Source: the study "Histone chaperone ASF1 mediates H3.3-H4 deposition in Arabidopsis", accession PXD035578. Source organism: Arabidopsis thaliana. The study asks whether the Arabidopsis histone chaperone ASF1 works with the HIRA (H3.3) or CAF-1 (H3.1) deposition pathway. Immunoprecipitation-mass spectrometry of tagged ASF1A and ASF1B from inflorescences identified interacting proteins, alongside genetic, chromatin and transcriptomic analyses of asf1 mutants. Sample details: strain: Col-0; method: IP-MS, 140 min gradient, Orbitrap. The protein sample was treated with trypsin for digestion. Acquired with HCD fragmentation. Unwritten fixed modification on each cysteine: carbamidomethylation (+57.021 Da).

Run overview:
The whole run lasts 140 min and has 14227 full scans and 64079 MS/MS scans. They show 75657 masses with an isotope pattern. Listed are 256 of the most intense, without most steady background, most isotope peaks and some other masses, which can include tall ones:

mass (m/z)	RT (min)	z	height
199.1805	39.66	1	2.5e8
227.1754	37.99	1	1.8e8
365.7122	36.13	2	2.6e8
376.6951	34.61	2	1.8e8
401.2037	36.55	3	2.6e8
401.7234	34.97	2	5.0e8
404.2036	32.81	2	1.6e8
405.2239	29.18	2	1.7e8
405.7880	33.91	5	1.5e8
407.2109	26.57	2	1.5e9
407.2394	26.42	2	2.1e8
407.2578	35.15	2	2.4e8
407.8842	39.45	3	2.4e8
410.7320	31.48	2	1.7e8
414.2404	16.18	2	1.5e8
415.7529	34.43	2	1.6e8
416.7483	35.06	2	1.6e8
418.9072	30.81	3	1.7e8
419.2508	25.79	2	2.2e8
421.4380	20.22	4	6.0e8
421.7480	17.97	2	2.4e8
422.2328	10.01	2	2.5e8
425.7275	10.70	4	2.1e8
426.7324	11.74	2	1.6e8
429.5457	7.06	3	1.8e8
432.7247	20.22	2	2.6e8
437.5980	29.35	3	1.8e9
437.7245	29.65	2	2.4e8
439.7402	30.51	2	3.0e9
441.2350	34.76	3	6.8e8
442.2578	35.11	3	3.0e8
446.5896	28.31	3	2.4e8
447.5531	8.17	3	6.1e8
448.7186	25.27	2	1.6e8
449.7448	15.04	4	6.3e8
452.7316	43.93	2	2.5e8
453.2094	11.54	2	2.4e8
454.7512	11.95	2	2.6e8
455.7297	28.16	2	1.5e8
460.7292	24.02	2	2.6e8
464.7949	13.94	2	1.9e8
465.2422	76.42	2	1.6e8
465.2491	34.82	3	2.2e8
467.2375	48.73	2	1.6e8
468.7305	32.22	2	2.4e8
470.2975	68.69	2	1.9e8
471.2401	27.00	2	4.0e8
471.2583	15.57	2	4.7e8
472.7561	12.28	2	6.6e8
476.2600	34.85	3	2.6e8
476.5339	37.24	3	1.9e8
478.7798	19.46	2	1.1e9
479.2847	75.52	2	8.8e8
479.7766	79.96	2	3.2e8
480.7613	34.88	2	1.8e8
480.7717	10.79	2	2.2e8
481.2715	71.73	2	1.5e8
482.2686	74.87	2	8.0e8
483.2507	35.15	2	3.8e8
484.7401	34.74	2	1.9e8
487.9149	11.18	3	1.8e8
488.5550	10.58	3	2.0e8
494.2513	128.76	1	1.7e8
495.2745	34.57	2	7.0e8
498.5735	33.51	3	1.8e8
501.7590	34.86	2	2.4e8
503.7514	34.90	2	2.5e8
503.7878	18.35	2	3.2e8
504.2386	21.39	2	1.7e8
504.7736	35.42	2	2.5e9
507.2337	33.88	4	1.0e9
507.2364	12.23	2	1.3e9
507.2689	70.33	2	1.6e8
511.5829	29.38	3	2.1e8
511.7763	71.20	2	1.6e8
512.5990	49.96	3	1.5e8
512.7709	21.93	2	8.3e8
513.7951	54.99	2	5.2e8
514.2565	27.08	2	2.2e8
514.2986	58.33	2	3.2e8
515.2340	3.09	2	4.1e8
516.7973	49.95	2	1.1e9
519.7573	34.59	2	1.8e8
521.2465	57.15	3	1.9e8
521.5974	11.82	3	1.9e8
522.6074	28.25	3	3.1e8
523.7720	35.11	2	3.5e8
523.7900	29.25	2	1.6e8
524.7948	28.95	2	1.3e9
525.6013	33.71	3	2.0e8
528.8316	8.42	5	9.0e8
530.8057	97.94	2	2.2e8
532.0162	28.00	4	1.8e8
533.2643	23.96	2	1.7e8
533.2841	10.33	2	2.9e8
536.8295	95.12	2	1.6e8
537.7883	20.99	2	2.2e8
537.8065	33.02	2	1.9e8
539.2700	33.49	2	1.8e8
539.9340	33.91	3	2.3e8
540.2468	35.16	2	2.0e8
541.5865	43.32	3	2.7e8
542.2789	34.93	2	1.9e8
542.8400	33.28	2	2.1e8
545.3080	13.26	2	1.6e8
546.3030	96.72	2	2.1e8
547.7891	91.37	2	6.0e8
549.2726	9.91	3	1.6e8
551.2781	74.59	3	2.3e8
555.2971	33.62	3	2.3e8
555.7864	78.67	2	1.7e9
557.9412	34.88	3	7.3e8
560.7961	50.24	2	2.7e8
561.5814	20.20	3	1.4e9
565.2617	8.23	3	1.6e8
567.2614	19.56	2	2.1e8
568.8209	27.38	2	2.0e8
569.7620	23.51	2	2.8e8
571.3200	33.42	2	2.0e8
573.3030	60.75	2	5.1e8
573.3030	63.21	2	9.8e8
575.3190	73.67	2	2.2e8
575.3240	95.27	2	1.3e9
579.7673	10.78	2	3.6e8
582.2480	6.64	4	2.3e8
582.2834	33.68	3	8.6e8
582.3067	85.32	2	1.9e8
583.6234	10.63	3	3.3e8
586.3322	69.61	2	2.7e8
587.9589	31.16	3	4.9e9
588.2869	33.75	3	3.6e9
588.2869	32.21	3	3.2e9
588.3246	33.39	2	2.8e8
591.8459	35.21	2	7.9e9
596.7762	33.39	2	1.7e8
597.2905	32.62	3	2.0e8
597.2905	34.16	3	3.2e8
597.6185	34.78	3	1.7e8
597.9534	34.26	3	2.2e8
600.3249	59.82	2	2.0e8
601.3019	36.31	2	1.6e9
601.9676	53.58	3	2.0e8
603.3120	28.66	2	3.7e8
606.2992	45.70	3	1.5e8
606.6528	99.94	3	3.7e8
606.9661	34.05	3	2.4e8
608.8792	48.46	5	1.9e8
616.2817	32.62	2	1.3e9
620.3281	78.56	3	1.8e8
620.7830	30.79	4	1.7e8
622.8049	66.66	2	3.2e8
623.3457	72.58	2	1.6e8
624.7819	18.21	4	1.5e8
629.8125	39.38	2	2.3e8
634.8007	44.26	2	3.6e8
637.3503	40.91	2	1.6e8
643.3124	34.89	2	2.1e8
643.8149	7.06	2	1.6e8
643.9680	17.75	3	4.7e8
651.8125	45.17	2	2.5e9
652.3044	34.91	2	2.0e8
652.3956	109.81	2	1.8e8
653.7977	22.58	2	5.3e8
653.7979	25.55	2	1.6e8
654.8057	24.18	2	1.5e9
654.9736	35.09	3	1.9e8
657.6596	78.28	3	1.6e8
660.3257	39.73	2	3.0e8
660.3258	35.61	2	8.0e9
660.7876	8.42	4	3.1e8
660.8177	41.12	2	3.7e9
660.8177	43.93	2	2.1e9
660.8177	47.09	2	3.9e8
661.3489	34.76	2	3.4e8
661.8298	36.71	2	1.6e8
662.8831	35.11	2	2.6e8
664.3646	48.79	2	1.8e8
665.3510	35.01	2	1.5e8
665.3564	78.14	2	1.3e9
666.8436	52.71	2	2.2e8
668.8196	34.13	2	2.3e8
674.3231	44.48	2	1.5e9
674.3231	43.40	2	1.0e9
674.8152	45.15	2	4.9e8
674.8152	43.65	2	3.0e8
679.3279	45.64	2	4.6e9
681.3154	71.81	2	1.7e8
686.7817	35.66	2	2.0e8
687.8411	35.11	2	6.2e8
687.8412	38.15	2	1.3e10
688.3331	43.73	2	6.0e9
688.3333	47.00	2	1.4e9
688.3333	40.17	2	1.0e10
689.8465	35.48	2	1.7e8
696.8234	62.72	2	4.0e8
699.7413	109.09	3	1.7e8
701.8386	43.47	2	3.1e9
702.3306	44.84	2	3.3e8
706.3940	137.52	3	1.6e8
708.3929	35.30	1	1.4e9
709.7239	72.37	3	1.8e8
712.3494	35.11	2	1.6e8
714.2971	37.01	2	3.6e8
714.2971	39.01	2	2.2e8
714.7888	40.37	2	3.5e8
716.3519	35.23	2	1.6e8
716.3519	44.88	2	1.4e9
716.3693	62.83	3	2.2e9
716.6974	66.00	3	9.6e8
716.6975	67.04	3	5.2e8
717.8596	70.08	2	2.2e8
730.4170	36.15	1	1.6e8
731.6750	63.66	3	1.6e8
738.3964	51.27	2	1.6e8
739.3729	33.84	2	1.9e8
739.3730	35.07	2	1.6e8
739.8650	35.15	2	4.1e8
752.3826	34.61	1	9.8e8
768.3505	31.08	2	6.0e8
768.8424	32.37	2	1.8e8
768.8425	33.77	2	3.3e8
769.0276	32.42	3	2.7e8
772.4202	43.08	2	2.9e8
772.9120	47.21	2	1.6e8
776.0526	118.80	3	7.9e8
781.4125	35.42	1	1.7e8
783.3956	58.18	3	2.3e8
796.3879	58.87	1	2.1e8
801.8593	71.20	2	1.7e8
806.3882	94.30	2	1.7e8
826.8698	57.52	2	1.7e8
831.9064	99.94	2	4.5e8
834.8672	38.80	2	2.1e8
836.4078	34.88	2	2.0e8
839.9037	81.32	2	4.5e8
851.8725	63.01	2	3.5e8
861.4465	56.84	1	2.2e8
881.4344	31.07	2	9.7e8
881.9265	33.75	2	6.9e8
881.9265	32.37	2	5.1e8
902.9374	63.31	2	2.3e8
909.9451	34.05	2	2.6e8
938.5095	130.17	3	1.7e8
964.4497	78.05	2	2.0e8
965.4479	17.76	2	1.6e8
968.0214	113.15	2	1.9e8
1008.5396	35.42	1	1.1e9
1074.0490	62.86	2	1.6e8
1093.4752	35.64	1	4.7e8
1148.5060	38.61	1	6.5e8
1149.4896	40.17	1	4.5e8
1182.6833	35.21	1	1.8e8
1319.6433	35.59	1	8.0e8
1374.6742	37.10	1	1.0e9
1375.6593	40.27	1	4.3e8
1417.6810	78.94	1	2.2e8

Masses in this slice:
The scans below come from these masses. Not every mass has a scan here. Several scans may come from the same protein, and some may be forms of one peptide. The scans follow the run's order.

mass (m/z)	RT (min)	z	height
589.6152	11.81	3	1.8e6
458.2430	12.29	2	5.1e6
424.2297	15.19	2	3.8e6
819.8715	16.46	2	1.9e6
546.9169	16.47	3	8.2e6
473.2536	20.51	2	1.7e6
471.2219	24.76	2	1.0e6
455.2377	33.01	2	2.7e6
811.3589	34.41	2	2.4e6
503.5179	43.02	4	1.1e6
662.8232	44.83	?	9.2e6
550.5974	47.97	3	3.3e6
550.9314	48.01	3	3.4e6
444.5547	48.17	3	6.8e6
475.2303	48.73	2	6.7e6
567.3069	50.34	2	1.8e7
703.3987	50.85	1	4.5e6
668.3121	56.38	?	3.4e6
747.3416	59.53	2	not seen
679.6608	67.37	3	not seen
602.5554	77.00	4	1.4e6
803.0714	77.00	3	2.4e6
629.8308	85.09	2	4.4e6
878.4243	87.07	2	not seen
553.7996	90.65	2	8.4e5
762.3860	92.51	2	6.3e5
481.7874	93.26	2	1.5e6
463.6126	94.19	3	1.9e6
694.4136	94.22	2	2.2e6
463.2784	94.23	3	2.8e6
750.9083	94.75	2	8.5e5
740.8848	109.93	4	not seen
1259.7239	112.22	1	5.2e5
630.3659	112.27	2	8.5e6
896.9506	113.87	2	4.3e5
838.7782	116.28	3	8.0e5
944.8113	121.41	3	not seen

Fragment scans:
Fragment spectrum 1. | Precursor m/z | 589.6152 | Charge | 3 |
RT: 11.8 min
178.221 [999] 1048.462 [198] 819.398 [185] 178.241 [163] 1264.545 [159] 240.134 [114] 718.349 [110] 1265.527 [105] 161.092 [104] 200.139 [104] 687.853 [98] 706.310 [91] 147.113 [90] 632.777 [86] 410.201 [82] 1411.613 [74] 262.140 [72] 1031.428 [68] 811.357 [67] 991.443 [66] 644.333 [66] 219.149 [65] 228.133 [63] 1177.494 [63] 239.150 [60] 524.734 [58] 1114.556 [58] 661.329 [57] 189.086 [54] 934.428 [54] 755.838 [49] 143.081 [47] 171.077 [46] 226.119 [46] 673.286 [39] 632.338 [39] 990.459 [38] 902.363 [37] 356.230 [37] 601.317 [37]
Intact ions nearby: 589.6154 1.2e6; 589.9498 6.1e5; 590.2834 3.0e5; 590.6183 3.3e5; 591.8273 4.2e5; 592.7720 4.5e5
Identified fragments: 147.113 is y1 +K; 262.140 is y2 +D; 661.329 is y5 +NRE; 718.349 is y6 +G; 819.398 is y7 +T; 410.201 is y7 2+; 934.428 is y8 +D; 991.443 is y9 +G; 1048.462 is y10 +G; 524.734 is y10 2+; 1177.494 is y11 +E; 1264.545 is y12 +S; 632.777 is y12 2+; 1411.613 is y13 +F; 706.310 is y13 2+; 755.838 is y14 2+ +V; 356.230 is b3 +KQV; 1031.428 is y10-NH3; 811.357 is y15-NH3 2+; 239.150 is b2-H2O; 240.134 is b2-NH3; 200.139 is int. QV-CO; 228.133 is int. QV
Match: KQVFSEGGDTGNREDK
Conf.: 99%
Protein: Large ribosomal subunit protein uL30z (RPL7A, Q9SAI5)

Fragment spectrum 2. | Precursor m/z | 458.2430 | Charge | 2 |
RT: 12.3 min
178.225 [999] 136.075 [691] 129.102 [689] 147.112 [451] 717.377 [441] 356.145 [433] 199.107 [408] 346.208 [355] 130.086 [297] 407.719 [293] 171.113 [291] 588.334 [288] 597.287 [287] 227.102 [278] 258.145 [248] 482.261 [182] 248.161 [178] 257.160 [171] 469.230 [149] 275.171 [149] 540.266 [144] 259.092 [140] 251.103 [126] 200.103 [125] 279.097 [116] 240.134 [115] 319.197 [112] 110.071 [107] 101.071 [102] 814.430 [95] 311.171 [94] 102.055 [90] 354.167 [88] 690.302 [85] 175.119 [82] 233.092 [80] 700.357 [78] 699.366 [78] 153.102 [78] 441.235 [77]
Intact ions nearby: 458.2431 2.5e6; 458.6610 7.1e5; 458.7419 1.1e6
Identified fragments: 147.112 is y1 +K; 275.171 is y2 +Q; 346.208 is y3 +A; 588.334 is y5 +EI; 717.377 is y6 +E; 814.430 is y7 +P; 407.719 is y7 2+; 199.107 is b2 +TP; 129.102 is y1-H2O; 130.086 is y1-NH3; 257.160 is y2-H2O; 258.145 is y2-NH3; 699.366 is y6-H2O; 700.357 is y6-NH3; 171.113 is a2; 356.145 is int. PEE; 469.230 is int. PEEI; 540.266 is int. PEEIA; 101.071 is Imm-Q; 102.055 is Imm-E
Match: TPEEIAQK
Conf.: 99%
Protein: hypothetical protein (AT9943_LOCUS5020, A0A7G2E4G7)

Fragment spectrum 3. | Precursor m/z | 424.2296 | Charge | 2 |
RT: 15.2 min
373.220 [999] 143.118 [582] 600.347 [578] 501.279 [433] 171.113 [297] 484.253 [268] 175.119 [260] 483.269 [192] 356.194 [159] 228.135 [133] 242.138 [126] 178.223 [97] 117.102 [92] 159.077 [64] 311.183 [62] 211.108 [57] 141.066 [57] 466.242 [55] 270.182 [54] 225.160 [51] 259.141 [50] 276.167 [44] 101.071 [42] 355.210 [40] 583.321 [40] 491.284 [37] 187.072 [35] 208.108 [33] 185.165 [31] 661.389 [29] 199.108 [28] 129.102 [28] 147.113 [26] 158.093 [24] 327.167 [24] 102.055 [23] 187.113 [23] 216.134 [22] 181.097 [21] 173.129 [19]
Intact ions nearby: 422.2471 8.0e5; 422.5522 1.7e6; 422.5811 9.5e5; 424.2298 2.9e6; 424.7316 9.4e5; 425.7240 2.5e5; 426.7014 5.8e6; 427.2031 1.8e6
Identified fragments: 147.113 is y1 +K; 491.284 is y5; 661.389 is y7 +GL; 187.072 is b2 +GE; 129.102 is y1-H2O; 159.077 is a2; 102.055 is Imm-E
Match: GEGLSGTVK
Conf.: 90%
Protein: hypothetical protein (AT9943_LOCUS5020, A0A7G2E4G7)

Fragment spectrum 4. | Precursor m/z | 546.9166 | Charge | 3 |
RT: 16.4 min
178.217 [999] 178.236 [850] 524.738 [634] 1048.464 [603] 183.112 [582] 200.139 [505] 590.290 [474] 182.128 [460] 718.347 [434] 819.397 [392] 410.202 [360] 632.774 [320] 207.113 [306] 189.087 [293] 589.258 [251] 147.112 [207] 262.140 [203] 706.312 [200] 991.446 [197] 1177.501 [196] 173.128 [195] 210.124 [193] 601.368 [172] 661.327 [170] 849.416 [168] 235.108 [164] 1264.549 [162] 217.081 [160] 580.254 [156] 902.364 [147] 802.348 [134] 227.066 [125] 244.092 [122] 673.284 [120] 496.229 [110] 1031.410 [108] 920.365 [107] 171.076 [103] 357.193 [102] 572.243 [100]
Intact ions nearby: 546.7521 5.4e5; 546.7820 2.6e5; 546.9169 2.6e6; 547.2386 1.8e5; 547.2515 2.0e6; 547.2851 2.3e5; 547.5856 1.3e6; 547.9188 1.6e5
Against scan 1, the neutral mass is about 128.10 Da lighter. Recurring here: that scan's y7 2+, y9, y10, y10 2+, y11, y12, y12 2+ and y13 2+.
Identified fragments: 147.112 is y1 +K; 262.140 is y2 +D; 661.327 is y5 +NRE; 718.347 is y6 +G; 819.397 is y7 +T; 410.202 is y7 2+; 991.446 is y9 +GD; 496.229 is y9 2+; 1048.464 is y10 +G; 524.738 is y10 2+; 1177.501 is y11 +E; 589.258 is y11 2+; 1264.549 is y12 +S; 632.774 is y12 2+; 706.312 is y13 2+ +F; 580.254 is y11-H2O 2+; 210.124 is b2-H2O; 357.193 is b3-H2O; 200.139 is a2; 189.087 is int. SE-CO; 207.113 is int. FS-CO; 217.081 is int. SE; 235.108 is int. FS; 244.092 is int. EGG
Match: QVFSEGGDTGNREDK
Conf.: 99%
Protein: Large ribosomal subunit protein uL30z (RPL7A, Q9SAI5)

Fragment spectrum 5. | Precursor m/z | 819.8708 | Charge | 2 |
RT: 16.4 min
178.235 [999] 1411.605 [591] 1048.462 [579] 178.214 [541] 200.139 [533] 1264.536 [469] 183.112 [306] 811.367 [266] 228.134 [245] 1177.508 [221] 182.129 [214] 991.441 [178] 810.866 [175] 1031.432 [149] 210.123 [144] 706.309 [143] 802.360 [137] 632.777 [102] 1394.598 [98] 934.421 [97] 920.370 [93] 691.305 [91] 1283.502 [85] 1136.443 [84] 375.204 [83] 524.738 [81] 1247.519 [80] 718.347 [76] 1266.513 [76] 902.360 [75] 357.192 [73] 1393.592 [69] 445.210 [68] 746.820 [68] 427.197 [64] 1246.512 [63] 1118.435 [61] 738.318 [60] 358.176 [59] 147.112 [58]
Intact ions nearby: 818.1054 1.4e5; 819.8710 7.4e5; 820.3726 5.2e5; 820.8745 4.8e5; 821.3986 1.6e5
The same neutral mass as scan 4, in a different charge state and at about the same time. Shared peaks include scan 4's y6, y9, y10, y10 2+, y11, y12, y12 2+ and y13 2+.
Identified fragments: 147.112 is y1 +K; 718.347 is y6; 934.421 is y8 +DT; 991.441 is y9 +G; 1048.462 is y10 +G; 524.738 is y10 2+; 1177.508 is y11 +E; 1264.536 is y12 +S; 632.777 is y12 2+; 1411.605 is y13 +F; 706.309 is y13 2+; 228.134 is b2 +QV; 375.204 is b3 +F; 746.820 is b14 2+; 802.360 is y7-NH3; 1031.432 is y10-NH3; 1246.512 is y12-H2O; 1247.519 is y12-NH3; 1393.592 is y13-H2O; 1394.598 is y13-NH3; 210.123 is b2-H2O; 357.192 is b3-H2O; 358.176 is b3-NH3; 445.210 is b4-NH3; 200.139 is a2; 810.866 is p-H2O 2+; 811.367 is p-NH3 2+
Match: QVFSEGGDTGNREDK
Conf.: 99%
Protein: Large ribosomal subunit protein uL30z (RPL7A, Q9SAI5)

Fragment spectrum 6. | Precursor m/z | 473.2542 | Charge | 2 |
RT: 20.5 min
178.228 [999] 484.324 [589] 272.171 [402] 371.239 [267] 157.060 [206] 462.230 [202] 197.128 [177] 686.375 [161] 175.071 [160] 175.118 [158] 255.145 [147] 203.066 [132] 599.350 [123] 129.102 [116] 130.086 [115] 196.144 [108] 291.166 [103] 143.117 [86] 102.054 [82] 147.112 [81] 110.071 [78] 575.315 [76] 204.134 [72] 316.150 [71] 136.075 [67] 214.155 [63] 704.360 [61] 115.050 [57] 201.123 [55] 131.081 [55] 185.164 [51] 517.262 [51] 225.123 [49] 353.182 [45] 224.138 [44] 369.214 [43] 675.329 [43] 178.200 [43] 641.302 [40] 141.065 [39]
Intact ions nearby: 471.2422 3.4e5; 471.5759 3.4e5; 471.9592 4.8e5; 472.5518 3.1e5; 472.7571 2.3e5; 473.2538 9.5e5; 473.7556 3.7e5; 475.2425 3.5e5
Identified fragments: 147.112 is y1 +K; 204.134 is y2 +G; 291.166 is y3 +S; 462.230 is y5 +GN; 575.315 is y6 +L; 704.360 is y7 +E; 129.102 is y1-H2O; 130.086 is y1-NH3; 224.138 is b2-H2O; 225.123 is b2-NH3; 353.182 is b3-H2O; 214.155 is a2; 102.054 is Imm-E
Match: QLELGNSGK
Conf.: 99%
Protein: Large ribosomal subunit protein uL30z (RPL7A, Q9SAI5)

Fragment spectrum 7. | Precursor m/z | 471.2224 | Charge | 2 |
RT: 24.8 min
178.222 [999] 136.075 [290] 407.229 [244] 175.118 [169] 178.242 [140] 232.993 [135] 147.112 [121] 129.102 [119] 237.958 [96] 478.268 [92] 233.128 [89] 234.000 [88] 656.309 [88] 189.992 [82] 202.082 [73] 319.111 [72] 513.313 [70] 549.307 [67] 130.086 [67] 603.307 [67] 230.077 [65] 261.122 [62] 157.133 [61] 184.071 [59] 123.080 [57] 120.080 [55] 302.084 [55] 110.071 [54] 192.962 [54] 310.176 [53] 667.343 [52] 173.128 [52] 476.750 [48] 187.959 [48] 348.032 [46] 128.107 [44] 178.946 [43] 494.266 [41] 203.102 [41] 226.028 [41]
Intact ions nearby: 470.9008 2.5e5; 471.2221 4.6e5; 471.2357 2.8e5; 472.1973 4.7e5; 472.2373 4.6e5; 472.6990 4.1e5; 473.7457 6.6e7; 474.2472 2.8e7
Identified fragments: 147.112 is y1 +K; 310.176 is y2 +Y; 407.229 is y3 +P; 478.268 is y4 +A; 549.307 is y5 +A; 230.077 is b2 +ND; 129.102 is y1-H2O; 130.086 is y1-NH3; 202.082 is a2; 136.075 is Imm-Y
Match: NDYAAPYK
Conf.: 99%
Protein: hypothetical protein (AT9943_LOCUS5020, A0A7G2E4G7)

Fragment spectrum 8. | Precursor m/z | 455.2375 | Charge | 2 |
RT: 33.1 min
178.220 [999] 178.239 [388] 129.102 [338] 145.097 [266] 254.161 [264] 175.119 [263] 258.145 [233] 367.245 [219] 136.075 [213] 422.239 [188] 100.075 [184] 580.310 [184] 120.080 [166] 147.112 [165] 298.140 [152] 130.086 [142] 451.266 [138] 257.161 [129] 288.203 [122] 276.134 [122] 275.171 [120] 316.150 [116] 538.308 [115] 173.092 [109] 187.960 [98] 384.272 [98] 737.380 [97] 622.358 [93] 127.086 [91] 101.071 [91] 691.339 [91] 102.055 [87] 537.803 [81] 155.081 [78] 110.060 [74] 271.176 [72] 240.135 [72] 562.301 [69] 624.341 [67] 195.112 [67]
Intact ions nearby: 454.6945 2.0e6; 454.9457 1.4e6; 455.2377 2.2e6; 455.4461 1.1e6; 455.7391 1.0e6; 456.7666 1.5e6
Identified fragments: 147.112 is y1 +K; 275.171 is y2 +Q; 422.239 is y3 +F; 622.358 is y5 +SL; 737.380 is y6 +D; 173.092 is b2 +AT; 129.102 is y1-H2O; 130.086 is y1-NH3; 257.161 is y2-H2O; 258.145 is y2-NH3; 155.081 is b2-H2O; 145.097 is a2; 298.140 is int. DSL-H2O; 316.150 is int. DSL; 101.071 is Imm-Q; 120.080 is Imm-F
Match: ATDSLFQK
Conf.: 90%
Protein: Large ribosomal subunit protein uL30z (RPL7A, Q9SAI5)

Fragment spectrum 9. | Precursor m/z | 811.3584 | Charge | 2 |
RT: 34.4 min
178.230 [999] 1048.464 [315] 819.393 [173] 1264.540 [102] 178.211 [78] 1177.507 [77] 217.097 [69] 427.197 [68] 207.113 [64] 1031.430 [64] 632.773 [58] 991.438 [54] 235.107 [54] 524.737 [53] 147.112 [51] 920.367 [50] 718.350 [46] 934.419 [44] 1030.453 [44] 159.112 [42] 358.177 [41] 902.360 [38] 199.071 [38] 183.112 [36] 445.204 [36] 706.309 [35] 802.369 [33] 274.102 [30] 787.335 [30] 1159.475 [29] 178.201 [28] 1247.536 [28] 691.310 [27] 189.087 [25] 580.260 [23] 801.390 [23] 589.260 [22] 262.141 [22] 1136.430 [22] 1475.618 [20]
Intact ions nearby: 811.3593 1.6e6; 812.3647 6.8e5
Against scan 5, this peptide measures about 17.02 Da lighter. Shared peaks include scan 5's y8, y9, y10, y10 2+, y11, y12, y12 2+ and y13 2+. Shifted by that mass: scan 5's b3 to 358.177.
Identified fragments: 147.112 is y1 +K; 262.141 is y2 +D; 718.350 is y6; 819.393 is y7 +T; 934.419 is y8 +D; 991.438 is y9 +G; 1048.464 is y10 +G; 524.737 is y10 2+; 1177.507 is y11 +E; 589.260 is y11 2+; 1264.540 is y12 +S; 632.773 is y12 2+; 706.309 is y13 2+ +F; 358.177 is b3 +(-17.03)-QVF; 445.204 is b4 +S; 1475.618 is b14; 801.390 is y7-H2O; 802.369 is y7-NH3; 1030.453 is y10-H2O; 1031.430 is y10-NH3; 1159.475 is y11-H2O; 580.260 is y11-H2O 2+; 1247.536 is y12-NH3; 427.197 is b4-H2O; 183.112 is a2; 207.113 is int. FS-CO; 217.097 is int. FS-H2O; 235.107 is int. FS; 274.102 is int. SEG
Match: (-17.03)-QVFSEGGDTGNREDK
Conf.: 99%
Protein: Large ribosomal subunit protein uL30z (RPL7A, Q9SAI5)

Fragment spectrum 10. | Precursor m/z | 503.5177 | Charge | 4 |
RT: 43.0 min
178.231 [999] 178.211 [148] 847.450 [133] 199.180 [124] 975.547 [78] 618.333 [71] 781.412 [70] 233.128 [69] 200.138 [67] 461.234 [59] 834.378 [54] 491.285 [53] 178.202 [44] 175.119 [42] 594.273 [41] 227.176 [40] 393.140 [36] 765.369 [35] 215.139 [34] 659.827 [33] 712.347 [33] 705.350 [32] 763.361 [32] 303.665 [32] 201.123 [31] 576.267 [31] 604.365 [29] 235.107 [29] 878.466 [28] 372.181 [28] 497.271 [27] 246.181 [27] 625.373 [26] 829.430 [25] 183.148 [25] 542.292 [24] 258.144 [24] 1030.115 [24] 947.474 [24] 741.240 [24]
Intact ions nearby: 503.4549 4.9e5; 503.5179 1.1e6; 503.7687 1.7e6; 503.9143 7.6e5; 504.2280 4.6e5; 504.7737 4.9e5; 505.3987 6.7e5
Identified fragments: 246.181 is y2 +VK; 491.285 is y5 +SGT; 604.365 is y6 +L; 847.450 is y9 +GEG; 975.547 is y10 +K; 618.333 is y12 2+ +PY; 705.350 is b6
Match: LKNDYAAPYKGEGLSGTVK
Conf.: 90%
Protein: hypothetical protein (AT9943_LOCUS5020, A0A7G2E4G7)

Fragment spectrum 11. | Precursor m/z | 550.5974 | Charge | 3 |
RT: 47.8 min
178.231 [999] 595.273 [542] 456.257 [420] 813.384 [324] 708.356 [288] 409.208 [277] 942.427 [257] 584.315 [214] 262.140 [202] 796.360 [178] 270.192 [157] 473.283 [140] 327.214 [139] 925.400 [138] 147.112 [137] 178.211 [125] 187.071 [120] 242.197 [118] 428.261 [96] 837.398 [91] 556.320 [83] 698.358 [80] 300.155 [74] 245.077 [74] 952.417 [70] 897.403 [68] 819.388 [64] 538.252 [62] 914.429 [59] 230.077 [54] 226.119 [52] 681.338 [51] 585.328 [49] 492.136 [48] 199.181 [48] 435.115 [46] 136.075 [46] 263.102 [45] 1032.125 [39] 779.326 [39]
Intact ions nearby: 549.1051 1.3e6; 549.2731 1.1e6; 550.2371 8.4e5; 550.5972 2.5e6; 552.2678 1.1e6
Identified fragments: 147.112 is y1 +K; 262.140 is y2 +D; 409.208 is y3 +F; 538.252 is y4 +E; 595.273 is y5 +G; 708.356 is y6 +L; 837.398 is y7 +E; 952.417 is y8 +D; 270.192 is b2 +RI; 327.214 is b3 +G; 456.257 is b4 +E; 584.315 is b5 +Q; 698.358 is b6 +N; 813.384 is b7 +D; 942.427 is b8 +E; 819.388 is y7-H2O; 681.338 is b6-NH3; 796.360 is b7-NH3; 925.400 is b8-NH3; 242.197 is a2; 428.261 is a4; 556.320 is a5; 914.429 is a8; 187.071 is int. GE; 230.077 is int. ND; 245.077 is int. DE; 263.102 is int. FD; 300.155 is int. IGE
Match: RIGEQNDELGEFDK
Conf.: 99%
Protein: hypothetical protein (AT9943_LOCUS5020, A0A7G2E4G7)

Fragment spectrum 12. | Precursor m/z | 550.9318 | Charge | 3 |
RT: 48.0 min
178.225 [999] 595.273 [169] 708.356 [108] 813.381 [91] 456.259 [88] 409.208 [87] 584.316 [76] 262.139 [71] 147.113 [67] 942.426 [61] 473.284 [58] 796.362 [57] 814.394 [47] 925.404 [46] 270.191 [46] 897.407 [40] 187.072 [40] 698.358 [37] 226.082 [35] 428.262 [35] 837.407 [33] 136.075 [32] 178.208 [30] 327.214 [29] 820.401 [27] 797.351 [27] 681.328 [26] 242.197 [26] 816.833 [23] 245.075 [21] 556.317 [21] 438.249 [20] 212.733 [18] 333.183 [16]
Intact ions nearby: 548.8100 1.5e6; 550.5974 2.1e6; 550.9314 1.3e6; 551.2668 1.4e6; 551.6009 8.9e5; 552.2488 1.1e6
Identified fragments: 147.113 is y1 +K; 262.139 is y2 +D; 409.208 is y3 +F; 595.273 is y5 +GE; 708.356 is y6 +L; 270.191 is b2 +RI; 327.214 is b3 +G; 456.259 is b4 +E; 584.316 is b5 +Q; 698.358 is b6 +N; 813.381 is b7 +D; 942.426 is b8 +E; 438.249 is b4-H2O; 681.328 is b6-NH3; 796.362 is b7-NH3; 925.404 is b8-NH3; 242.197 is a2; 428.262 is a4; 556.317 is a5; 187.072 is int. GE; 245.075 is int. DE
Match: RIGEQNDELGEFDK at M+1
Conf.: 99%
Protein: hypothetical protein (AT9943_LOCUS5020, A0A7G2E4G7)

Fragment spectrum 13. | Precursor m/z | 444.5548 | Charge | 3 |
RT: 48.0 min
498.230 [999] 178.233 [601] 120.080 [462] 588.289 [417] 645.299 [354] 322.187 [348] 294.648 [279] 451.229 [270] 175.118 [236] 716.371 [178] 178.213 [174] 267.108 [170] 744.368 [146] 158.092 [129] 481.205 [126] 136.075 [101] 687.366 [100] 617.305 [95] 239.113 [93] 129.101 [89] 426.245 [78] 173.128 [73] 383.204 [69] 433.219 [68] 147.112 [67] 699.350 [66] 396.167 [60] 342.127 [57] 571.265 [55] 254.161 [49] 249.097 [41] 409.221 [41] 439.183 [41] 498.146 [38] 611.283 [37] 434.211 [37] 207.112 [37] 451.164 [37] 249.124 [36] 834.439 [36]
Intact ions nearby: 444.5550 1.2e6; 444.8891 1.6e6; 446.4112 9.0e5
Identified fragments: 175.118 is y1 +R; 322.187 is y2 +F; 451.229 is y3 +E; 588.289 is y4 +H; 294.648 is y4 2+; 254.161 is b2 +RP; 383.204 is b3 +E; 498.230 is b4 +D; 645.299 is b5 +F; 744.368 is b6 +V; 158.092 is y1-NH3; 433.219 is y3-H2O; 571.265 is y4-NH3; 481.205 is b4-NH3; 617.305 is a5; 716.371 is a6; 239.113 is int. HE-CO; 249.097 is int. HE-H2O; 267.108 is int. HE; 342.127 is int. PED; 120.080 is Imm-F
Match: RPEDFVHEFR
Conf.: 99%
Protein: Large ribosomal subunit protein uL30z (RPL7A, Q9SAI5)

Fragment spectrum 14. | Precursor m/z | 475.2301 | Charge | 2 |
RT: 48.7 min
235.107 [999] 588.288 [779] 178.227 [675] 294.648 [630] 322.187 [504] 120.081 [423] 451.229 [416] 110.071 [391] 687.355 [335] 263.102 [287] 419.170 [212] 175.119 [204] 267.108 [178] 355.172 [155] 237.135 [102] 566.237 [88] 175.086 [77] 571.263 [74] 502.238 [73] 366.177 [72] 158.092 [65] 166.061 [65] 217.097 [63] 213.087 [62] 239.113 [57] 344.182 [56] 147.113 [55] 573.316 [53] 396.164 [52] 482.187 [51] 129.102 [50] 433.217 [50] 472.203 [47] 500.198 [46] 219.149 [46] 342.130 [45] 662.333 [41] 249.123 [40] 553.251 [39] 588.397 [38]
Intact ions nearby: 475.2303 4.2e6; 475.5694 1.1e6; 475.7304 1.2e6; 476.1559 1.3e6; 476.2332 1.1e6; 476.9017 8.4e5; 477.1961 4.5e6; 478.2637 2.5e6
Against scan 13, the neutral mass is about 382.20 Da lighter. Recurring here: scan 13's y1, y2, y3, y4 and y4 2+. Moved by the same mass: that scan's b5 to 263.102 (b2 here).
Identified fragments: 175.119 is y1 +R; 322.187 is y2 +F; 451.229 is y3 +E; 588.288 is y4 +H; 294.648 is y4 2+; 687.355 is y5 +V; 344.182 is y5 2+; 263.102 is b2 +DF; 158.092 is y1-NH3; 433.217 is y3-H2O; 571.263 is y4-NH3; 235.107 is a2; 237.135 is int. VH; 239.113 is int. HE-CO; 267.108 is int. HE; 366.177 is int. VHE; 110.071 is Imm-H; 120.081 is Imm-F
Match: DFVHEFR
Conf.: 99%
Protein: Large ribosomal subunit protein uL30z (RPL7A, Q9SAI5)

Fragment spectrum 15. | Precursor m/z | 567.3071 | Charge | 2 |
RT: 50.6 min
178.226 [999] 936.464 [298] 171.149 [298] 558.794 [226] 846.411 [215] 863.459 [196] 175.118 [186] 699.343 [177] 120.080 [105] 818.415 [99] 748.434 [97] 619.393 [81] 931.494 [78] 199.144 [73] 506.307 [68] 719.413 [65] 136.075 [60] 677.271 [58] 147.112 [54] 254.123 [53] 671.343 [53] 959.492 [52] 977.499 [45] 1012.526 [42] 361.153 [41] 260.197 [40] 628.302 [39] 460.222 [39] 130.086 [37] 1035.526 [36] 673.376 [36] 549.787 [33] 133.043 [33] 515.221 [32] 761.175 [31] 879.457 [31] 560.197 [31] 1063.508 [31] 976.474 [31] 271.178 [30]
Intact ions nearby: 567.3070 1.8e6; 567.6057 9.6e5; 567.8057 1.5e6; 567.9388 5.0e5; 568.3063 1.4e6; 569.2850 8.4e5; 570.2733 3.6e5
Identified fragments: 175.118 is y1 +R; 506.307 is y4 +AFI; 619.393 is y5 +L; 748.434 is y6 +E; 863.459 is y7 +D; 515.221 is b4; 628.302 is b5 +L; 699.343 is b6 +A; 846.411 is b7 +F; 959.492 is b8 +I; 271.178 is y2-NH3; 254.123 is b2-NH3; 671.343 is a6; 818.415 is a7; 931.494 is a8; 558.794 is p-NH3 2+; 120.080 is Imm-F
Match: NRDELAFIR
Conf.: 99%
Protein: Large ribosomal subunit protein uL30z (RPL7A, Q9SAI5)

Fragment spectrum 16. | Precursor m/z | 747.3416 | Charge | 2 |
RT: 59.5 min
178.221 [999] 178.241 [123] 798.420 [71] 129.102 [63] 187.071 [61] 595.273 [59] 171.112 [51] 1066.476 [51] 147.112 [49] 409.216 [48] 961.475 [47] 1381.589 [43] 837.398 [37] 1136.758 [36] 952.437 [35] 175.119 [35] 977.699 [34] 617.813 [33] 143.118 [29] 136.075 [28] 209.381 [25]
Compared with scan 11, the neutral mass is about 156.10 Da lighter. Shared peaks include scan 11's y1, y3, y5, y7 and y8. Moved by the same mass: that scan's b3 to 171.112 (b2 here).
Identified fragments: 147.112 is y1 +K; 409.216 is y3 +FD; 595.273 is y5 +GE; 837.398 is y7 +EL; 952.437 is y8 +D; 1066.476 is y9 +N; 171.112 is b2 +IG; 129.102 is y1-H2O; 143.118 is a2
Match: IGEQNDELGEFDK
Conf.: 99%
Protein: hypothetical protein (AT9943_LOCUS5020, A0A7G2E4G7)

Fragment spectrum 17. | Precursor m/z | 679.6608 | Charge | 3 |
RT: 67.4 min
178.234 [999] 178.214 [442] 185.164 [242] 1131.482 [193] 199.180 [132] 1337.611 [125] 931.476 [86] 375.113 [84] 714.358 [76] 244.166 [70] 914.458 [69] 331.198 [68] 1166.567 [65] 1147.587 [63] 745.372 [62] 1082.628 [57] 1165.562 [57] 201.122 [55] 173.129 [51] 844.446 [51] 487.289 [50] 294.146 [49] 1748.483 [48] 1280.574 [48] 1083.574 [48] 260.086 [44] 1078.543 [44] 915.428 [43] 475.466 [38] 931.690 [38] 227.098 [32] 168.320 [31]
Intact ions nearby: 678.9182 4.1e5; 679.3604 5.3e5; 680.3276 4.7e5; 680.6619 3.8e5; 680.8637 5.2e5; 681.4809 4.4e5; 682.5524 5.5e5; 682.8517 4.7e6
Identified fragments: 244.166 is y2 +PK; 487.289 is y4 +DK; 745.372 is y6 +EE; 844.446 is y7 +V; 931.476 is y8 +S; 1078.543 is y9 +F; 1165.562 is y10 +S; 1337.611 is y12 +GD; 914.458 is y8-NH3; 185.164 is a2; 260.086 is int. SGD; 375.113 is int. SGDD; 1166.567 is y10 13C
Match: VISGDDLGDSFSVEEDKPK
Conf.: 90%
Protein: hypothetical protein (AT9943_LOCUS5020, A0A7G2E4G7)

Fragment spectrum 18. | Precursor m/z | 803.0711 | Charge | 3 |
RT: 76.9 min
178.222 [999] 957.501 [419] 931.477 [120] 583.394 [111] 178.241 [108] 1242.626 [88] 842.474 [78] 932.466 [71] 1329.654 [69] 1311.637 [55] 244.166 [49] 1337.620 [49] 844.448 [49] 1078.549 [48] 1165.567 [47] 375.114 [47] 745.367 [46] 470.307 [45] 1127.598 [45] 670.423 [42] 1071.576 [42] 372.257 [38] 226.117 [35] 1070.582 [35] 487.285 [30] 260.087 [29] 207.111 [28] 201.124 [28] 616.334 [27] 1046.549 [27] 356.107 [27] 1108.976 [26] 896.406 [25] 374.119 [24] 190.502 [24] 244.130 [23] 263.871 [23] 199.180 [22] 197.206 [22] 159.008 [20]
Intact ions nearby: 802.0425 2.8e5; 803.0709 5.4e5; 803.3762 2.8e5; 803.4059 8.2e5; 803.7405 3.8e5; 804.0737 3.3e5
Relative to scan 17, the neutral mass is about 370.23 Da heavier. The peaks in common include scan 17's y2, y4, y6, y7, y8, y9, y10 and y12.
Identified fragments: 244.166 is y2 +PK; 372.257 is y3 +K; 487.285 is y4 +D; 616.334 is y5 +E; 745.367 is y6 +E; 844.448 is y7 +V; 931.477 is y8 +S; 1078.549 is y9 +F; 1165.567 is y10 +S; 1337.620 is y12 +GD; 470.307 is b4; 583.394 is b5 +I; 670.423 is b6 +S; 842.474 is b8 +GD; 957.501 is b9 +D; 1070.582 is b10 +L; 1127.598 is b11 +G; 1242.626 is b12 +D; 1329.654 is b13 +S; 1311.637 is b13-H2O; 201.124 is int. TV; 244.130 is int. DK; 260.087 is int. SGD; 356.107 is int. EED-H2O; 374.119 is int. EED; 375.114 is int. SGDD; 1071.576 is b10 13C
Match: RLTVISGDDLGDSFSVEEDKPK
Conf.: 99%
Protein: hypothetical protein (AT9943_LOCUS5020, A0A7G2E4G7)

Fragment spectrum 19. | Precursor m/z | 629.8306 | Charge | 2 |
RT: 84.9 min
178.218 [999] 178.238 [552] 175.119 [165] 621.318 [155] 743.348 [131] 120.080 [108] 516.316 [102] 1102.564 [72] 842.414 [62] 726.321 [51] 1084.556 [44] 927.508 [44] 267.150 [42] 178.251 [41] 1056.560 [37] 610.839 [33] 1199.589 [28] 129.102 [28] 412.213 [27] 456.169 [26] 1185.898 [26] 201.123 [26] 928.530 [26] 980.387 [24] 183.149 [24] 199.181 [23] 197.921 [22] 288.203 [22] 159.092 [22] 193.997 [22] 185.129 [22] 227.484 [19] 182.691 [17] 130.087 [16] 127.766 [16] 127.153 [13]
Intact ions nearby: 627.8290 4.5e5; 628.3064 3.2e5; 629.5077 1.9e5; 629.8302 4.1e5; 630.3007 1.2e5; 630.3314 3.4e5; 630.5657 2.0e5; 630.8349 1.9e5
Identified fragments: 175.119 is y1 +R; 516.316 is y4 +VLE; 1102.564 is y9; 743.348 is b6; 842.414 is b7 +V; 1084.556 is b9 +LE; 726.321 is b6-NH3; 621.318 is p-NH3 2+; 159.092 is Imm-W
Match: RGWIDDVLER
Conf.: 90%
Protein: hypothetical protein (AT9943_LOCUS5020, A0A7G2E4G7)

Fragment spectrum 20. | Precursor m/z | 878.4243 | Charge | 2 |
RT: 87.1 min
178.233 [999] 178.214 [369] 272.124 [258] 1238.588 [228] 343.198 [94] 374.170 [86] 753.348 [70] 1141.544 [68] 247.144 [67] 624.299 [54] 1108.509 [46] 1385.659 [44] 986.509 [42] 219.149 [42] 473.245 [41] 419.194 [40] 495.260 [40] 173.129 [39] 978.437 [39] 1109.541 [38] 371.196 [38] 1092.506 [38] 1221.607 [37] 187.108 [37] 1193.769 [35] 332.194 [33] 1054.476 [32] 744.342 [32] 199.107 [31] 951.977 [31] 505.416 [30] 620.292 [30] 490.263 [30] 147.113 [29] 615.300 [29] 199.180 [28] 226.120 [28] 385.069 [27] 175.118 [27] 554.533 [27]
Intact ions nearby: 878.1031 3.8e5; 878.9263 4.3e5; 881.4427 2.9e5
Identified fragments: 147.113 is y1 +K; 332.194 is y3 +AN; 495.260 is y4 +Y; 624.299 is y5 +E; 753.348 is y6 +E; 1141.544 is y10; 1238.588 is y11 +P; 1385.659 is y12 +F; 272.124 is b3 +VGD; 371.196 is b4 +V; 343.198 is a4; 419.194 is int. GDVF; 615.300 is int. PSTSLE
Match: VGDVFPSTSLEEYANK
Conf.: 99%
Protein: hypothetical protein (AT9943_LOCUS9876, A0A7G2EIJ0)

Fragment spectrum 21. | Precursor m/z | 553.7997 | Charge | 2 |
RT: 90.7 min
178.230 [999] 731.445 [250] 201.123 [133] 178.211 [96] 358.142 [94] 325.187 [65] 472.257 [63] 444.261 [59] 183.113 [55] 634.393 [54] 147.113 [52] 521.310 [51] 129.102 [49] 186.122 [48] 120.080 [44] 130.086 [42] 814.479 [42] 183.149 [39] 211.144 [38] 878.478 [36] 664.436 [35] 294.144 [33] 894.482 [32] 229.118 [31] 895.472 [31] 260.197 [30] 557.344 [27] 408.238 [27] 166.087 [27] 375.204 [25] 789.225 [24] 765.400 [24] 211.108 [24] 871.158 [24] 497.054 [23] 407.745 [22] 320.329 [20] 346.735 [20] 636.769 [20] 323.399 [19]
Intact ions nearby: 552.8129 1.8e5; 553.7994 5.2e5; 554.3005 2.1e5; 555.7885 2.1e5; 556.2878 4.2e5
Identified fragments: 147.113 is y1 +K; 260.197 is y2 +L; 521.310 is y4 +NF; 634.393 is y5 +L; 731.445 is y6 +P; 878.478 is y7 +M(+15.99); 229.118 is b2 +EV; 129.102 is y1-H2O; 130.086 is y1-NH3; 814.479 is y7-CH4SO; 211.108 is b2-H2O; 358.142 is b3-H2O; 201.123 is a2; 325.187 is int. PLN; 375.204 is int. LNF; 472.257 is int. PLNF; 120.080 is Imm-F
Match: EVM(+15.99)PLNFLK
Conf.: 99%
Protein: hypothetical protein (AT9943_LOCUS5020, A0A7G2E4G7)

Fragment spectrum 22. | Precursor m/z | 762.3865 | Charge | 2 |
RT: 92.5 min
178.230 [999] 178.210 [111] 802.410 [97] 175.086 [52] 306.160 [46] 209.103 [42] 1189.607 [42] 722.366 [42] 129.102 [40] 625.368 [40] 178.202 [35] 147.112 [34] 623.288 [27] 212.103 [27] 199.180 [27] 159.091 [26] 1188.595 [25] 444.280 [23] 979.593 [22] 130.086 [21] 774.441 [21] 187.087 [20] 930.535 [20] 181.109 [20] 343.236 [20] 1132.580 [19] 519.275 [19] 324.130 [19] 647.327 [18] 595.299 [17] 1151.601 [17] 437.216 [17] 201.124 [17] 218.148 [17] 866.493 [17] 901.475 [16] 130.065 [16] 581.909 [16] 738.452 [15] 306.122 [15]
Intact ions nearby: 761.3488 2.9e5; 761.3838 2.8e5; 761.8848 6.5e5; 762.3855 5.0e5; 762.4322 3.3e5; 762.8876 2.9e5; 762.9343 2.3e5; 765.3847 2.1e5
Identified fragments: 147.112 is y1 +K; 519.275 is y5; 802.410 is y7 +PW; 901.475 is y8 +V; 209.103 is b2 +HA; 324.130 is b3 +D; 437.216 is b4 +L; 623.288 is b5 +W; 722.366 is b6 +V; 129.102 is y1-H2O; 130.086 is y1-NH3; 306.122 is b3-H2O; 181.109 is a2; 595.299 is a5; 159.091 is Imm-W
Match: HADLWVPWSGVEK
Conf.: 99%
Protein: AT5g52010/MSG15_9 (MSG15.9, Q9FJ91)

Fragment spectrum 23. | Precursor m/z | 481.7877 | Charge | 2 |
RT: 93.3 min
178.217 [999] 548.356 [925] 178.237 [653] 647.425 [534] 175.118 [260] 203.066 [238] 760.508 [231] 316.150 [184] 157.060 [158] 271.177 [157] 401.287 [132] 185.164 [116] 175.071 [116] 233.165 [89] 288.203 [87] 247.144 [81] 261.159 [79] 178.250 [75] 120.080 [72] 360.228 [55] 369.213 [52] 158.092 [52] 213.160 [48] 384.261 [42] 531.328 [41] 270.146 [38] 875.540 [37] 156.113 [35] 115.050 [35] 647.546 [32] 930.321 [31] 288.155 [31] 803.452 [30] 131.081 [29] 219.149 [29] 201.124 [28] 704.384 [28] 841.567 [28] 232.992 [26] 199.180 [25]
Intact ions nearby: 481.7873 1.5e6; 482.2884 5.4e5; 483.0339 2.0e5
Identified fragments: 175.118 is y1 +R; 288.203 is y2 +I; 401.287 is y3 +I; 548.356 is y4 +F; 647.425 is y5 +V; 760.508 is y6 +L; 875.540 is y7 +D; 203.066 is b2 +SD; 316.150 is b3 +L; 158.092 is y1-NH3; 271.177 is y2-NH3; 384.261 is y3-NH3; 531.328 is y4-NH3; 175.071 is a2; 288.155 is a3; 185.164 is int. LV-CO; 213.160 is int. LV; 219.149 is int. VF-CO; 233.165 is int. FI-CO; 247.144 is int. VF; 261.159 is int. FI; 360.228 is int. LVF; 120.080 is Imm-F
Match: SDLVFIIR
Conf.: 99%
Protein: Large ribosomal subunit protein uL30z (RPL7A, Q9SAI5)

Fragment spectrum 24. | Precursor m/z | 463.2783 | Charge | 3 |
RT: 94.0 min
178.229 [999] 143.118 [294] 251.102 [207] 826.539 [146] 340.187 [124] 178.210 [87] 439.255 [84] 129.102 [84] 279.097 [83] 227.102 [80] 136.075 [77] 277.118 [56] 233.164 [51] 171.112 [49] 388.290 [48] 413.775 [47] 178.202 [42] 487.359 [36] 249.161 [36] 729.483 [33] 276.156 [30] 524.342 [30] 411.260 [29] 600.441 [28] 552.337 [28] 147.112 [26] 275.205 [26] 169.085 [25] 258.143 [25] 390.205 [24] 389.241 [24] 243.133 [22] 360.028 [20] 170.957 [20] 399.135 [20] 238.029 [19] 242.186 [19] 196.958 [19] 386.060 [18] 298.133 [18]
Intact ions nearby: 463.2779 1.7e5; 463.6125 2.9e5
Identified fragments: 147.112 is y1 +K; 275.205 is y2 +K; 388.290 is y3 +L; 487.359 is y4 +V; 600.441 is y5 +I; 729.483 is y6 +E; 826.539 is y7 +P; 413.775 is y7 2+; 171.112 is b2 +GL; 129.102 is y1-H2O; 143.118 is a2; 258.143 is a3; 340.187 is int. IPE; 439.255 is int. PEIV; 552.337 is int. PEIVL; 136.075 is Imm-Y
Match: GLDYIPEIVLKK
Conf.: 99%
Protein: Large ribosomal subunit protein uL30z (RPL7A, Q9SAI5)

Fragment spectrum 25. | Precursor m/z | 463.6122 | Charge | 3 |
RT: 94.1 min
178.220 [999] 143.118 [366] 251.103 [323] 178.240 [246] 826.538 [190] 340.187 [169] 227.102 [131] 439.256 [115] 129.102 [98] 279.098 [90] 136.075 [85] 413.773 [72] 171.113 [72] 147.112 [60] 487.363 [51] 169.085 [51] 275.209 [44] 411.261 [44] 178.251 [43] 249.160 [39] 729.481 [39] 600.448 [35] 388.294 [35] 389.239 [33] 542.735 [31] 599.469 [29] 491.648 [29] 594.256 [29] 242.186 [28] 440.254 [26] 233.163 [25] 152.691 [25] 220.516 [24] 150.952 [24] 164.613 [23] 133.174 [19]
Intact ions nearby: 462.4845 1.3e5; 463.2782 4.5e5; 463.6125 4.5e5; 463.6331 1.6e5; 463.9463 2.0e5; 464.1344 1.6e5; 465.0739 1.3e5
Identified fragments: 147.112 is y1 +K; 275.209 is y2 +K; 388.294 is y3 +L; 487.363 is y4 +V; 600.448 is y5 +I; 729.481 is y6 +E; 826.538 is y7 +P; 413.773 is y7 2+; 171.113 is b2 +GL; 129.102 is y1-H2O; 143.118 is a2; 340.187 is int. IPE; 439.256 is int. PEIV; 136.075 is Imm-Y
Match: GLDYIPEIVLKK at M+1
Conf.: 99%
Protein: Large ribosomal subunit protein uL30z (RPL7A, Q9SAI5)

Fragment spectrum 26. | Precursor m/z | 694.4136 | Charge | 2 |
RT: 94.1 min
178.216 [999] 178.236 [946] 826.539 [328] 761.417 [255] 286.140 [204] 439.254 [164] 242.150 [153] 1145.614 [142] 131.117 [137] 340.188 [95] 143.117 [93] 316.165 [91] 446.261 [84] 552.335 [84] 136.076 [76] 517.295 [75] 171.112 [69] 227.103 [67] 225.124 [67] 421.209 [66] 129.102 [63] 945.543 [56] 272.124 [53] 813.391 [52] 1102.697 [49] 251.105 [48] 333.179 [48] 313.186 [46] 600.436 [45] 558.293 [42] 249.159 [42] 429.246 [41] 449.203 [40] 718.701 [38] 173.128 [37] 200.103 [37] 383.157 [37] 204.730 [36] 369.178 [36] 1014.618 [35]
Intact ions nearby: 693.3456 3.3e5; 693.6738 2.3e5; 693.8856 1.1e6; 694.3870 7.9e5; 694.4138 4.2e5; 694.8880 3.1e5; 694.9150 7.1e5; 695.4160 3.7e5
Identified fragments: 826.539 is y7; 171.112 is b2 +GL; 286.140 is b3 +D; 449.203 is b4 +Y; 129.102 is y1-H2O; 143.117 is a2; 421.209 is a4; 136.076 is Imm-Y
Match: GLDYIPEIVLKK
Conf.: 90%
Protein: Large ribosomal subunit protein uL30z (RPL7A, Q9SAI5)
Another precursor seems to contribute: IQAEALPFALEGK (2+), giving 242.150 is b2; 313.186 is b3; 333.179 is y3; 446.261 is y4; 517.295 is y5; 761.417 is y7; 945.543 is y9; 1145.614 is y11

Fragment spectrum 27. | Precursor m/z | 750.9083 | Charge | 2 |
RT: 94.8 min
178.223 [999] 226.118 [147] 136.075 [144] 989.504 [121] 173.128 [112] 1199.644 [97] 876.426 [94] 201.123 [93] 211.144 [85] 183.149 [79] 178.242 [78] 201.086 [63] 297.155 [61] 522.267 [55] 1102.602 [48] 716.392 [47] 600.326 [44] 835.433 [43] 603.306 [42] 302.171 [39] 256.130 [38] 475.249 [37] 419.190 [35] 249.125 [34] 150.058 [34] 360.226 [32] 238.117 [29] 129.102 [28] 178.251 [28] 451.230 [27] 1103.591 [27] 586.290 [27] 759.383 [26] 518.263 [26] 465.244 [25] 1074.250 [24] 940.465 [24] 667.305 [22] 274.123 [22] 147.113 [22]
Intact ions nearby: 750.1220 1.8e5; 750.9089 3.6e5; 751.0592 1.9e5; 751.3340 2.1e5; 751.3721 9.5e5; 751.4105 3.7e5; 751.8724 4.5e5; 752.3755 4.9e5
Identified fragments: 147.113 is y1 +K; 360.226 is y3 +NV; 475.249 is y4 +D; 603.306 is y5 +Q; 716.392 is y6 +I; 876.426 is y7 +C; 989.504 is y8 +L; 1102.602 is y9 +L; 1199.644 is y10 +P; 600.326 is y10 2+; 201.123 is b2 +SL; 302.171 is b3 +T; 129.102 is y1-H2O; 586.290 is y5-NH3; 173.128 is a2
Match: SLTPLLCIQDNVK
Conf.: 99%
Protein: hypothetical protein (AT9943_LOCUS5020, A0A7G2E4G7)

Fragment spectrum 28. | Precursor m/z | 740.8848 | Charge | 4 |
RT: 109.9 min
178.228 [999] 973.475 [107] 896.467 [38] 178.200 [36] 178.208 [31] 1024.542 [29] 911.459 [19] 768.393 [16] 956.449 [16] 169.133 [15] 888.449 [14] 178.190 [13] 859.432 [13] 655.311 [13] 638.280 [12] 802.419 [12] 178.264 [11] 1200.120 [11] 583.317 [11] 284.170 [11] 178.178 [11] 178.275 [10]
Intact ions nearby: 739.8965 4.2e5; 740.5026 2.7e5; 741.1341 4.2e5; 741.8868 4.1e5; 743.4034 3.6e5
Identified fragments: 284.170 is y2 +HK; 583.317 is y5 +LGE; 911.459 is y8 +EQA; 1024.542 is y9 +I; 896.467 is y16 2+; 802.419 is b7; 859.432 is b8 +G; 973.475 is b9 +N; 956.449 is b9-NH3
Match: KGCTIIEGNPVPLTDNNIIEQALGEHK
Conf.: 90%
Protein: Large ribosomal subunit protein uL30z (RPL7A, Q9SAI5)

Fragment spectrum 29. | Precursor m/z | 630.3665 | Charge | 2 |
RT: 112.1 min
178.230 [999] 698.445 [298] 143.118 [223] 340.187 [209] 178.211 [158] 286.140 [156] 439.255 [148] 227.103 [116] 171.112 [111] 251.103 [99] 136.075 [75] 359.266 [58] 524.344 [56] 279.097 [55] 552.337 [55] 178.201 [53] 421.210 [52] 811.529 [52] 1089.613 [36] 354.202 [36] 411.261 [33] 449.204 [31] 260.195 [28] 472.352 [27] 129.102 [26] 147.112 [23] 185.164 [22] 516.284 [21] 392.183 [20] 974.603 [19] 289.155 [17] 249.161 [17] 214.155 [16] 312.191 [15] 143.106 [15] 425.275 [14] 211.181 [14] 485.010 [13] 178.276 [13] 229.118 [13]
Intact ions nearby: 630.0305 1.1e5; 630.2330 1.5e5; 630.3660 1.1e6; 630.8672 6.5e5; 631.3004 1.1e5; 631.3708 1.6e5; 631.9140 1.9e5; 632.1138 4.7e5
Relative to scan 26, the neutral mass is about 128.09 Da lighter. The peaks in common include that scan's b2, b3 and b4. Shifted by that mass: that scan's y7 to 698.445 (y6 here).
Identified fragments: 147.112 is y1 +K; 260.195 is y2 +L; 359.266 is y3 +V; 472.352 is y4 +I; 698.445 is y6 +PE; 811.529 is y7 +I; 974.603 is y8 +Y; 1089.613 is y9 +D; 171.112 is b2 +GL; 286.140 is b3 +D; 449.204 is b4 +Y; 129.102 is y1-H2O; 143.118 is a2; 421.210 is a4; 340.187 is int. IPE; 392.183 is int. LDY; 439.255 is int. PEIV; 552.337 is int. PEIVL; 136.075 is Imm-Y
Match: GLDYIPEIVLK
Conf.: 99%
Protein: Large ribosomal subunit protein uL30z (RPL7A, Q9SAI5)

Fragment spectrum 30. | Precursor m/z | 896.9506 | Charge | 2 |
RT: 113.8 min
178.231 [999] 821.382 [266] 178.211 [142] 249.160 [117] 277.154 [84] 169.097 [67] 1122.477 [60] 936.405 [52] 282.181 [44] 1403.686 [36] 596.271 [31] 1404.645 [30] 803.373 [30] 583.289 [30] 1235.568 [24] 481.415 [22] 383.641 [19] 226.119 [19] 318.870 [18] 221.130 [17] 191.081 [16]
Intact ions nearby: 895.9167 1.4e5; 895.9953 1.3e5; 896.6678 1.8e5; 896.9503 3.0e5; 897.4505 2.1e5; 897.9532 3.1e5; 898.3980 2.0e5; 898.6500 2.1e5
Identified fragments: 596.271 is y5; 821.382 is y7 +PQ; 936.405 is y8 +D; 1122.477 is y9 +W; 1235.568 is y10 +L; 277.154 is b2 +YL; 803.373 is y7-H2O; 249.160 is a2; 282.181 is int. LPA; 583.289 is int. PALWD
Match: YLLPALWDPQTSTCK
Conf.: 99%
Protein: Protein EXORDIUM-like 4 (EXL4, Q9FY71)

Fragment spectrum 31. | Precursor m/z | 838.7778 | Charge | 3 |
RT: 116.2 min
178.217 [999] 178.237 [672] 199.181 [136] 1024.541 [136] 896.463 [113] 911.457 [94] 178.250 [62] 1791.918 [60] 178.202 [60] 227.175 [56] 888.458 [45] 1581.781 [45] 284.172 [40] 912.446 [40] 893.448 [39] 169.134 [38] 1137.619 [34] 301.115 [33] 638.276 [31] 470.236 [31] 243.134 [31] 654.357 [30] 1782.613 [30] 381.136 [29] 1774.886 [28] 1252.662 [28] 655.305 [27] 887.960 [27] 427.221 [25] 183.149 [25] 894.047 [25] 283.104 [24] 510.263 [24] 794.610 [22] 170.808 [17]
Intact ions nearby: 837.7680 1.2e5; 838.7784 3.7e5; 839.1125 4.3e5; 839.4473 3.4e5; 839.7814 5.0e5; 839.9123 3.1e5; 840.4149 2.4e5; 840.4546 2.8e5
Against scan 28, the neutral mass is about 446.20 Da lighter. The peaks in common include that scan's y2, y8, y9 and y16 2+.
Identified fragments: 284.172 is y2 +HK; 470.236 is y4 +GE; 654.357 is y6 +AL; 911.457 is y8 +EQ; 1024.541 is y9 +I; 1137.619 is y10 +I; 1581.781 is y14; 1791.918 is y16 +PL; 896.463 is y16 2+; 227.175 is b2 +II; 893.448 is y8-H2O; 1774.886 is y16-NH3; 199.181 is a2; 283.104 is int. EGN-H2O; 301.115 is int. EGN; 427.221 is int. PLTD; 655.305 is int. PLTDNN
Match: IIEGNPVPLTDNNIIEQALGEHK
Conf.: 90%
Protein: Large ribosomal subunit protein uL30z (RPL7A, Q9SAI5)

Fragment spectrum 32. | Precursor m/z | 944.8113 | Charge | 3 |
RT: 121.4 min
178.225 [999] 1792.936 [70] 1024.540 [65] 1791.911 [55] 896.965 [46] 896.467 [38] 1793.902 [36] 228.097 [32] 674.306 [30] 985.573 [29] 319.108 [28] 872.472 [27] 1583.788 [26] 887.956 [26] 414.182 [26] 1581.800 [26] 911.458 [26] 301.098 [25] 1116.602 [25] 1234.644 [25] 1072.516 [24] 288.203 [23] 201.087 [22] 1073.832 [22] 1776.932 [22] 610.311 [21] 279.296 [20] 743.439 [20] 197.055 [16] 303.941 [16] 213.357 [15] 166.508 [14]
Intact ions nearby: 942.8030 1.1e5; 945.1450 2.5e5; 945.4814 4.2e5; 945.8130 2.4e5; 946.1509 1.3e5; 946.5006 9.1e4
Compared with scan 28, this peptide measures about 128.10 Da lighter. The peaks in common include scan 28's y8, y9 and y16 2+. Shifted by that mass: that scan's b7 to 674.306 (b6 here).
Identified fragments: 911.458 is y8; 1024.540 is y9 +I; 1581.800 is y14; 1791.911 is y16 +PL; 896.467 is y16 2+; 319.108 is b3 +GCT; 674.306 is b6 +IIE; 1234.644 is y11-NH3; 887.956 is y16-NH3 2+; 301.098 is b3-H2O; 414.182 is b4-H2O; 896.965 is y16 2+ 13C
Match: GCTIIEGNPVPLTDNNIIEQALGEHK
Conf.: 60%
Protein: Large ribosomal subunit protein uL30z (RPL7A, Q9SAI5), if the peptide is right

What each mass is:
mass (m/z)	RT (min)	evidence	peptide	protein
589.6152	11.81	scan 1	KQVFSEGGDTGNREDK	RPL7A
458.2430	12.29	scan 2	TPEEIAQK	hypothetical protein (A0A7G2E4G7)
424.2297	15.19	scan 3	GEGLSGTVK	hypothetical protein (A0A7G2E4G7)
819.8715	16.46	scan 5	QVFSEGGDTGNREDK	RPL7A
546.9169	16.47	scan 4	QVFSEGGDTGNREDK	RPL7A
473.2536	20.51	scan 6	QLELGNSGK	RPL7A
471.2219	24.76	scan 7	NDYAAPYK	hypothetical protein (A0A7G2E4G7)
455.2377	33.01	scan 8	ATDSLFQK	RPL7A
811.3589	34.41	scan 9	(-17.03)-QVFSEGGDTGNREDK	RPL7A
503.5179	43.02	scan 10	LKNDYAAPYKGEGLSGTVK	hypothetical protein (A0A7G2E4G7)
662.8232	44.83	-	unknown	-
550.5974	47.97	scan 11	RIGEQNDELGEFDK	hypothetical protein (A0A7G2E4G7)
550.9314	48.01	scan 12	RIGEQNDELGEFDK at M+1	hypothetical protein (A0A7G2E4G7)
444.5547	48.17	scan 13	RPEDFVHEFR	RPL7A
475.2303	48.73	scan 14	DFVHEFR	RPL7A
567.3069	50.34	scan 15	NRDELAFIR	RPL7A
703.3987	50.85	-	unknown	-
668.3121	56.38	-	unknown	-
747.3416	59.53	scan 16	IGEQNDELGEFDK	hypothetical protein (A0A7G2E4G7)
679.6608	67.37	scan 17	VISGDDLGDSFSVEEDKPK	hypothetical protein (A0A7G2E4G7)
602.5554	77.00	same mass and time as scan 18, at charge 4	RLTVISGDDLGDSFSVEEDKPK	hypothetical protein (A0A7G2E4G7)
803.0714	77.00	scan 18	RLTVISGDDLGDSFSVEEDKPK	hypothetical protein (A0A7G2E4G7)
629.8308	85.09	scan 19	RGWIDDVLER	hypothetical protein (A0A7G2E4G7)
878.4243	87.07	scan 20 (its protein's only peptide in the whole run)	VGDVFPSTSLEEYANK	hypothetical protein (A0A7G2EIJ0) (rests on one peptide)
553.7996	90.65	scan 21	EVM(+15.99)PLNFLK	hypothetical protein (A0A7G2E4G7)
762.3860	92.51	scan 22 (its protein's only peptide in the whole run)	HADLWVPWSGVEK	MSG15.9 (rests on one peptide)
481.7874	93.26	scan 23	SDLVFIIR	RPL7A
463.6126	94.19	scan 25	GLDYIPEIVLKK at M+1	RPL7A
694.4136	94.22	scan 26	GLDYIPEIVLKK	RPL7A
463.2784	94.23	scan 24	GLDYIPEIVLKK	RPL7A
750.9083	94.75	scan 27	SLTPLLCIQDNVK	hypothetical protein (A0A7G2E4G7)
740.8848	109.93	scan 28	KGCTIIEGNPVPLTDNNIIEQALGEHK	RPL7A
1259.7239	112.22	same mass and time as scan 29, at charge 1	GLDYIPEIVLK	RPL7A
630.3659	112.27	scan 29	GLDYIPEIVLK	RPL7A
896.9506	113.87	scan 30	YLLPALWDPQTSTCK	EXL4
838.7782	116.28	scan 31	IIEGNPVPLTDNNIIEQALGEHK	RPL7A
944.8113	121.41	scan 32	GCTIIEGNPVPLTDNNIIEQALGEHK (uncertain)	RPL7A, if the peptide is right

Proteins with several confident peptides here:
- Scans 1, 4, 5, 6, 8, 9, 13, 14, 15, 23, 24, 25, 26, 28, 29 and 31: 12 peptides of Large ribosomal subunit protein uL30z (RPL7A, Q9SAI5). These scans cover residues 8-19, 22-30, 33-41, 51-60, 85-92, 123-130, 155-181 and 223-238 of its 247 residues. Scan 32 may belong here too.
- Scans 2, 3, 7, 10, 11, 12, 16, 17, 18, 19, 21 and 27: 11 peptides of hypothetical protein (AT9943_LOCUS5020, A0A7G2E4G7). These scans cover residues 92-105, 275-282, 319-350, 429-447 and 684-705 of its 906 residues.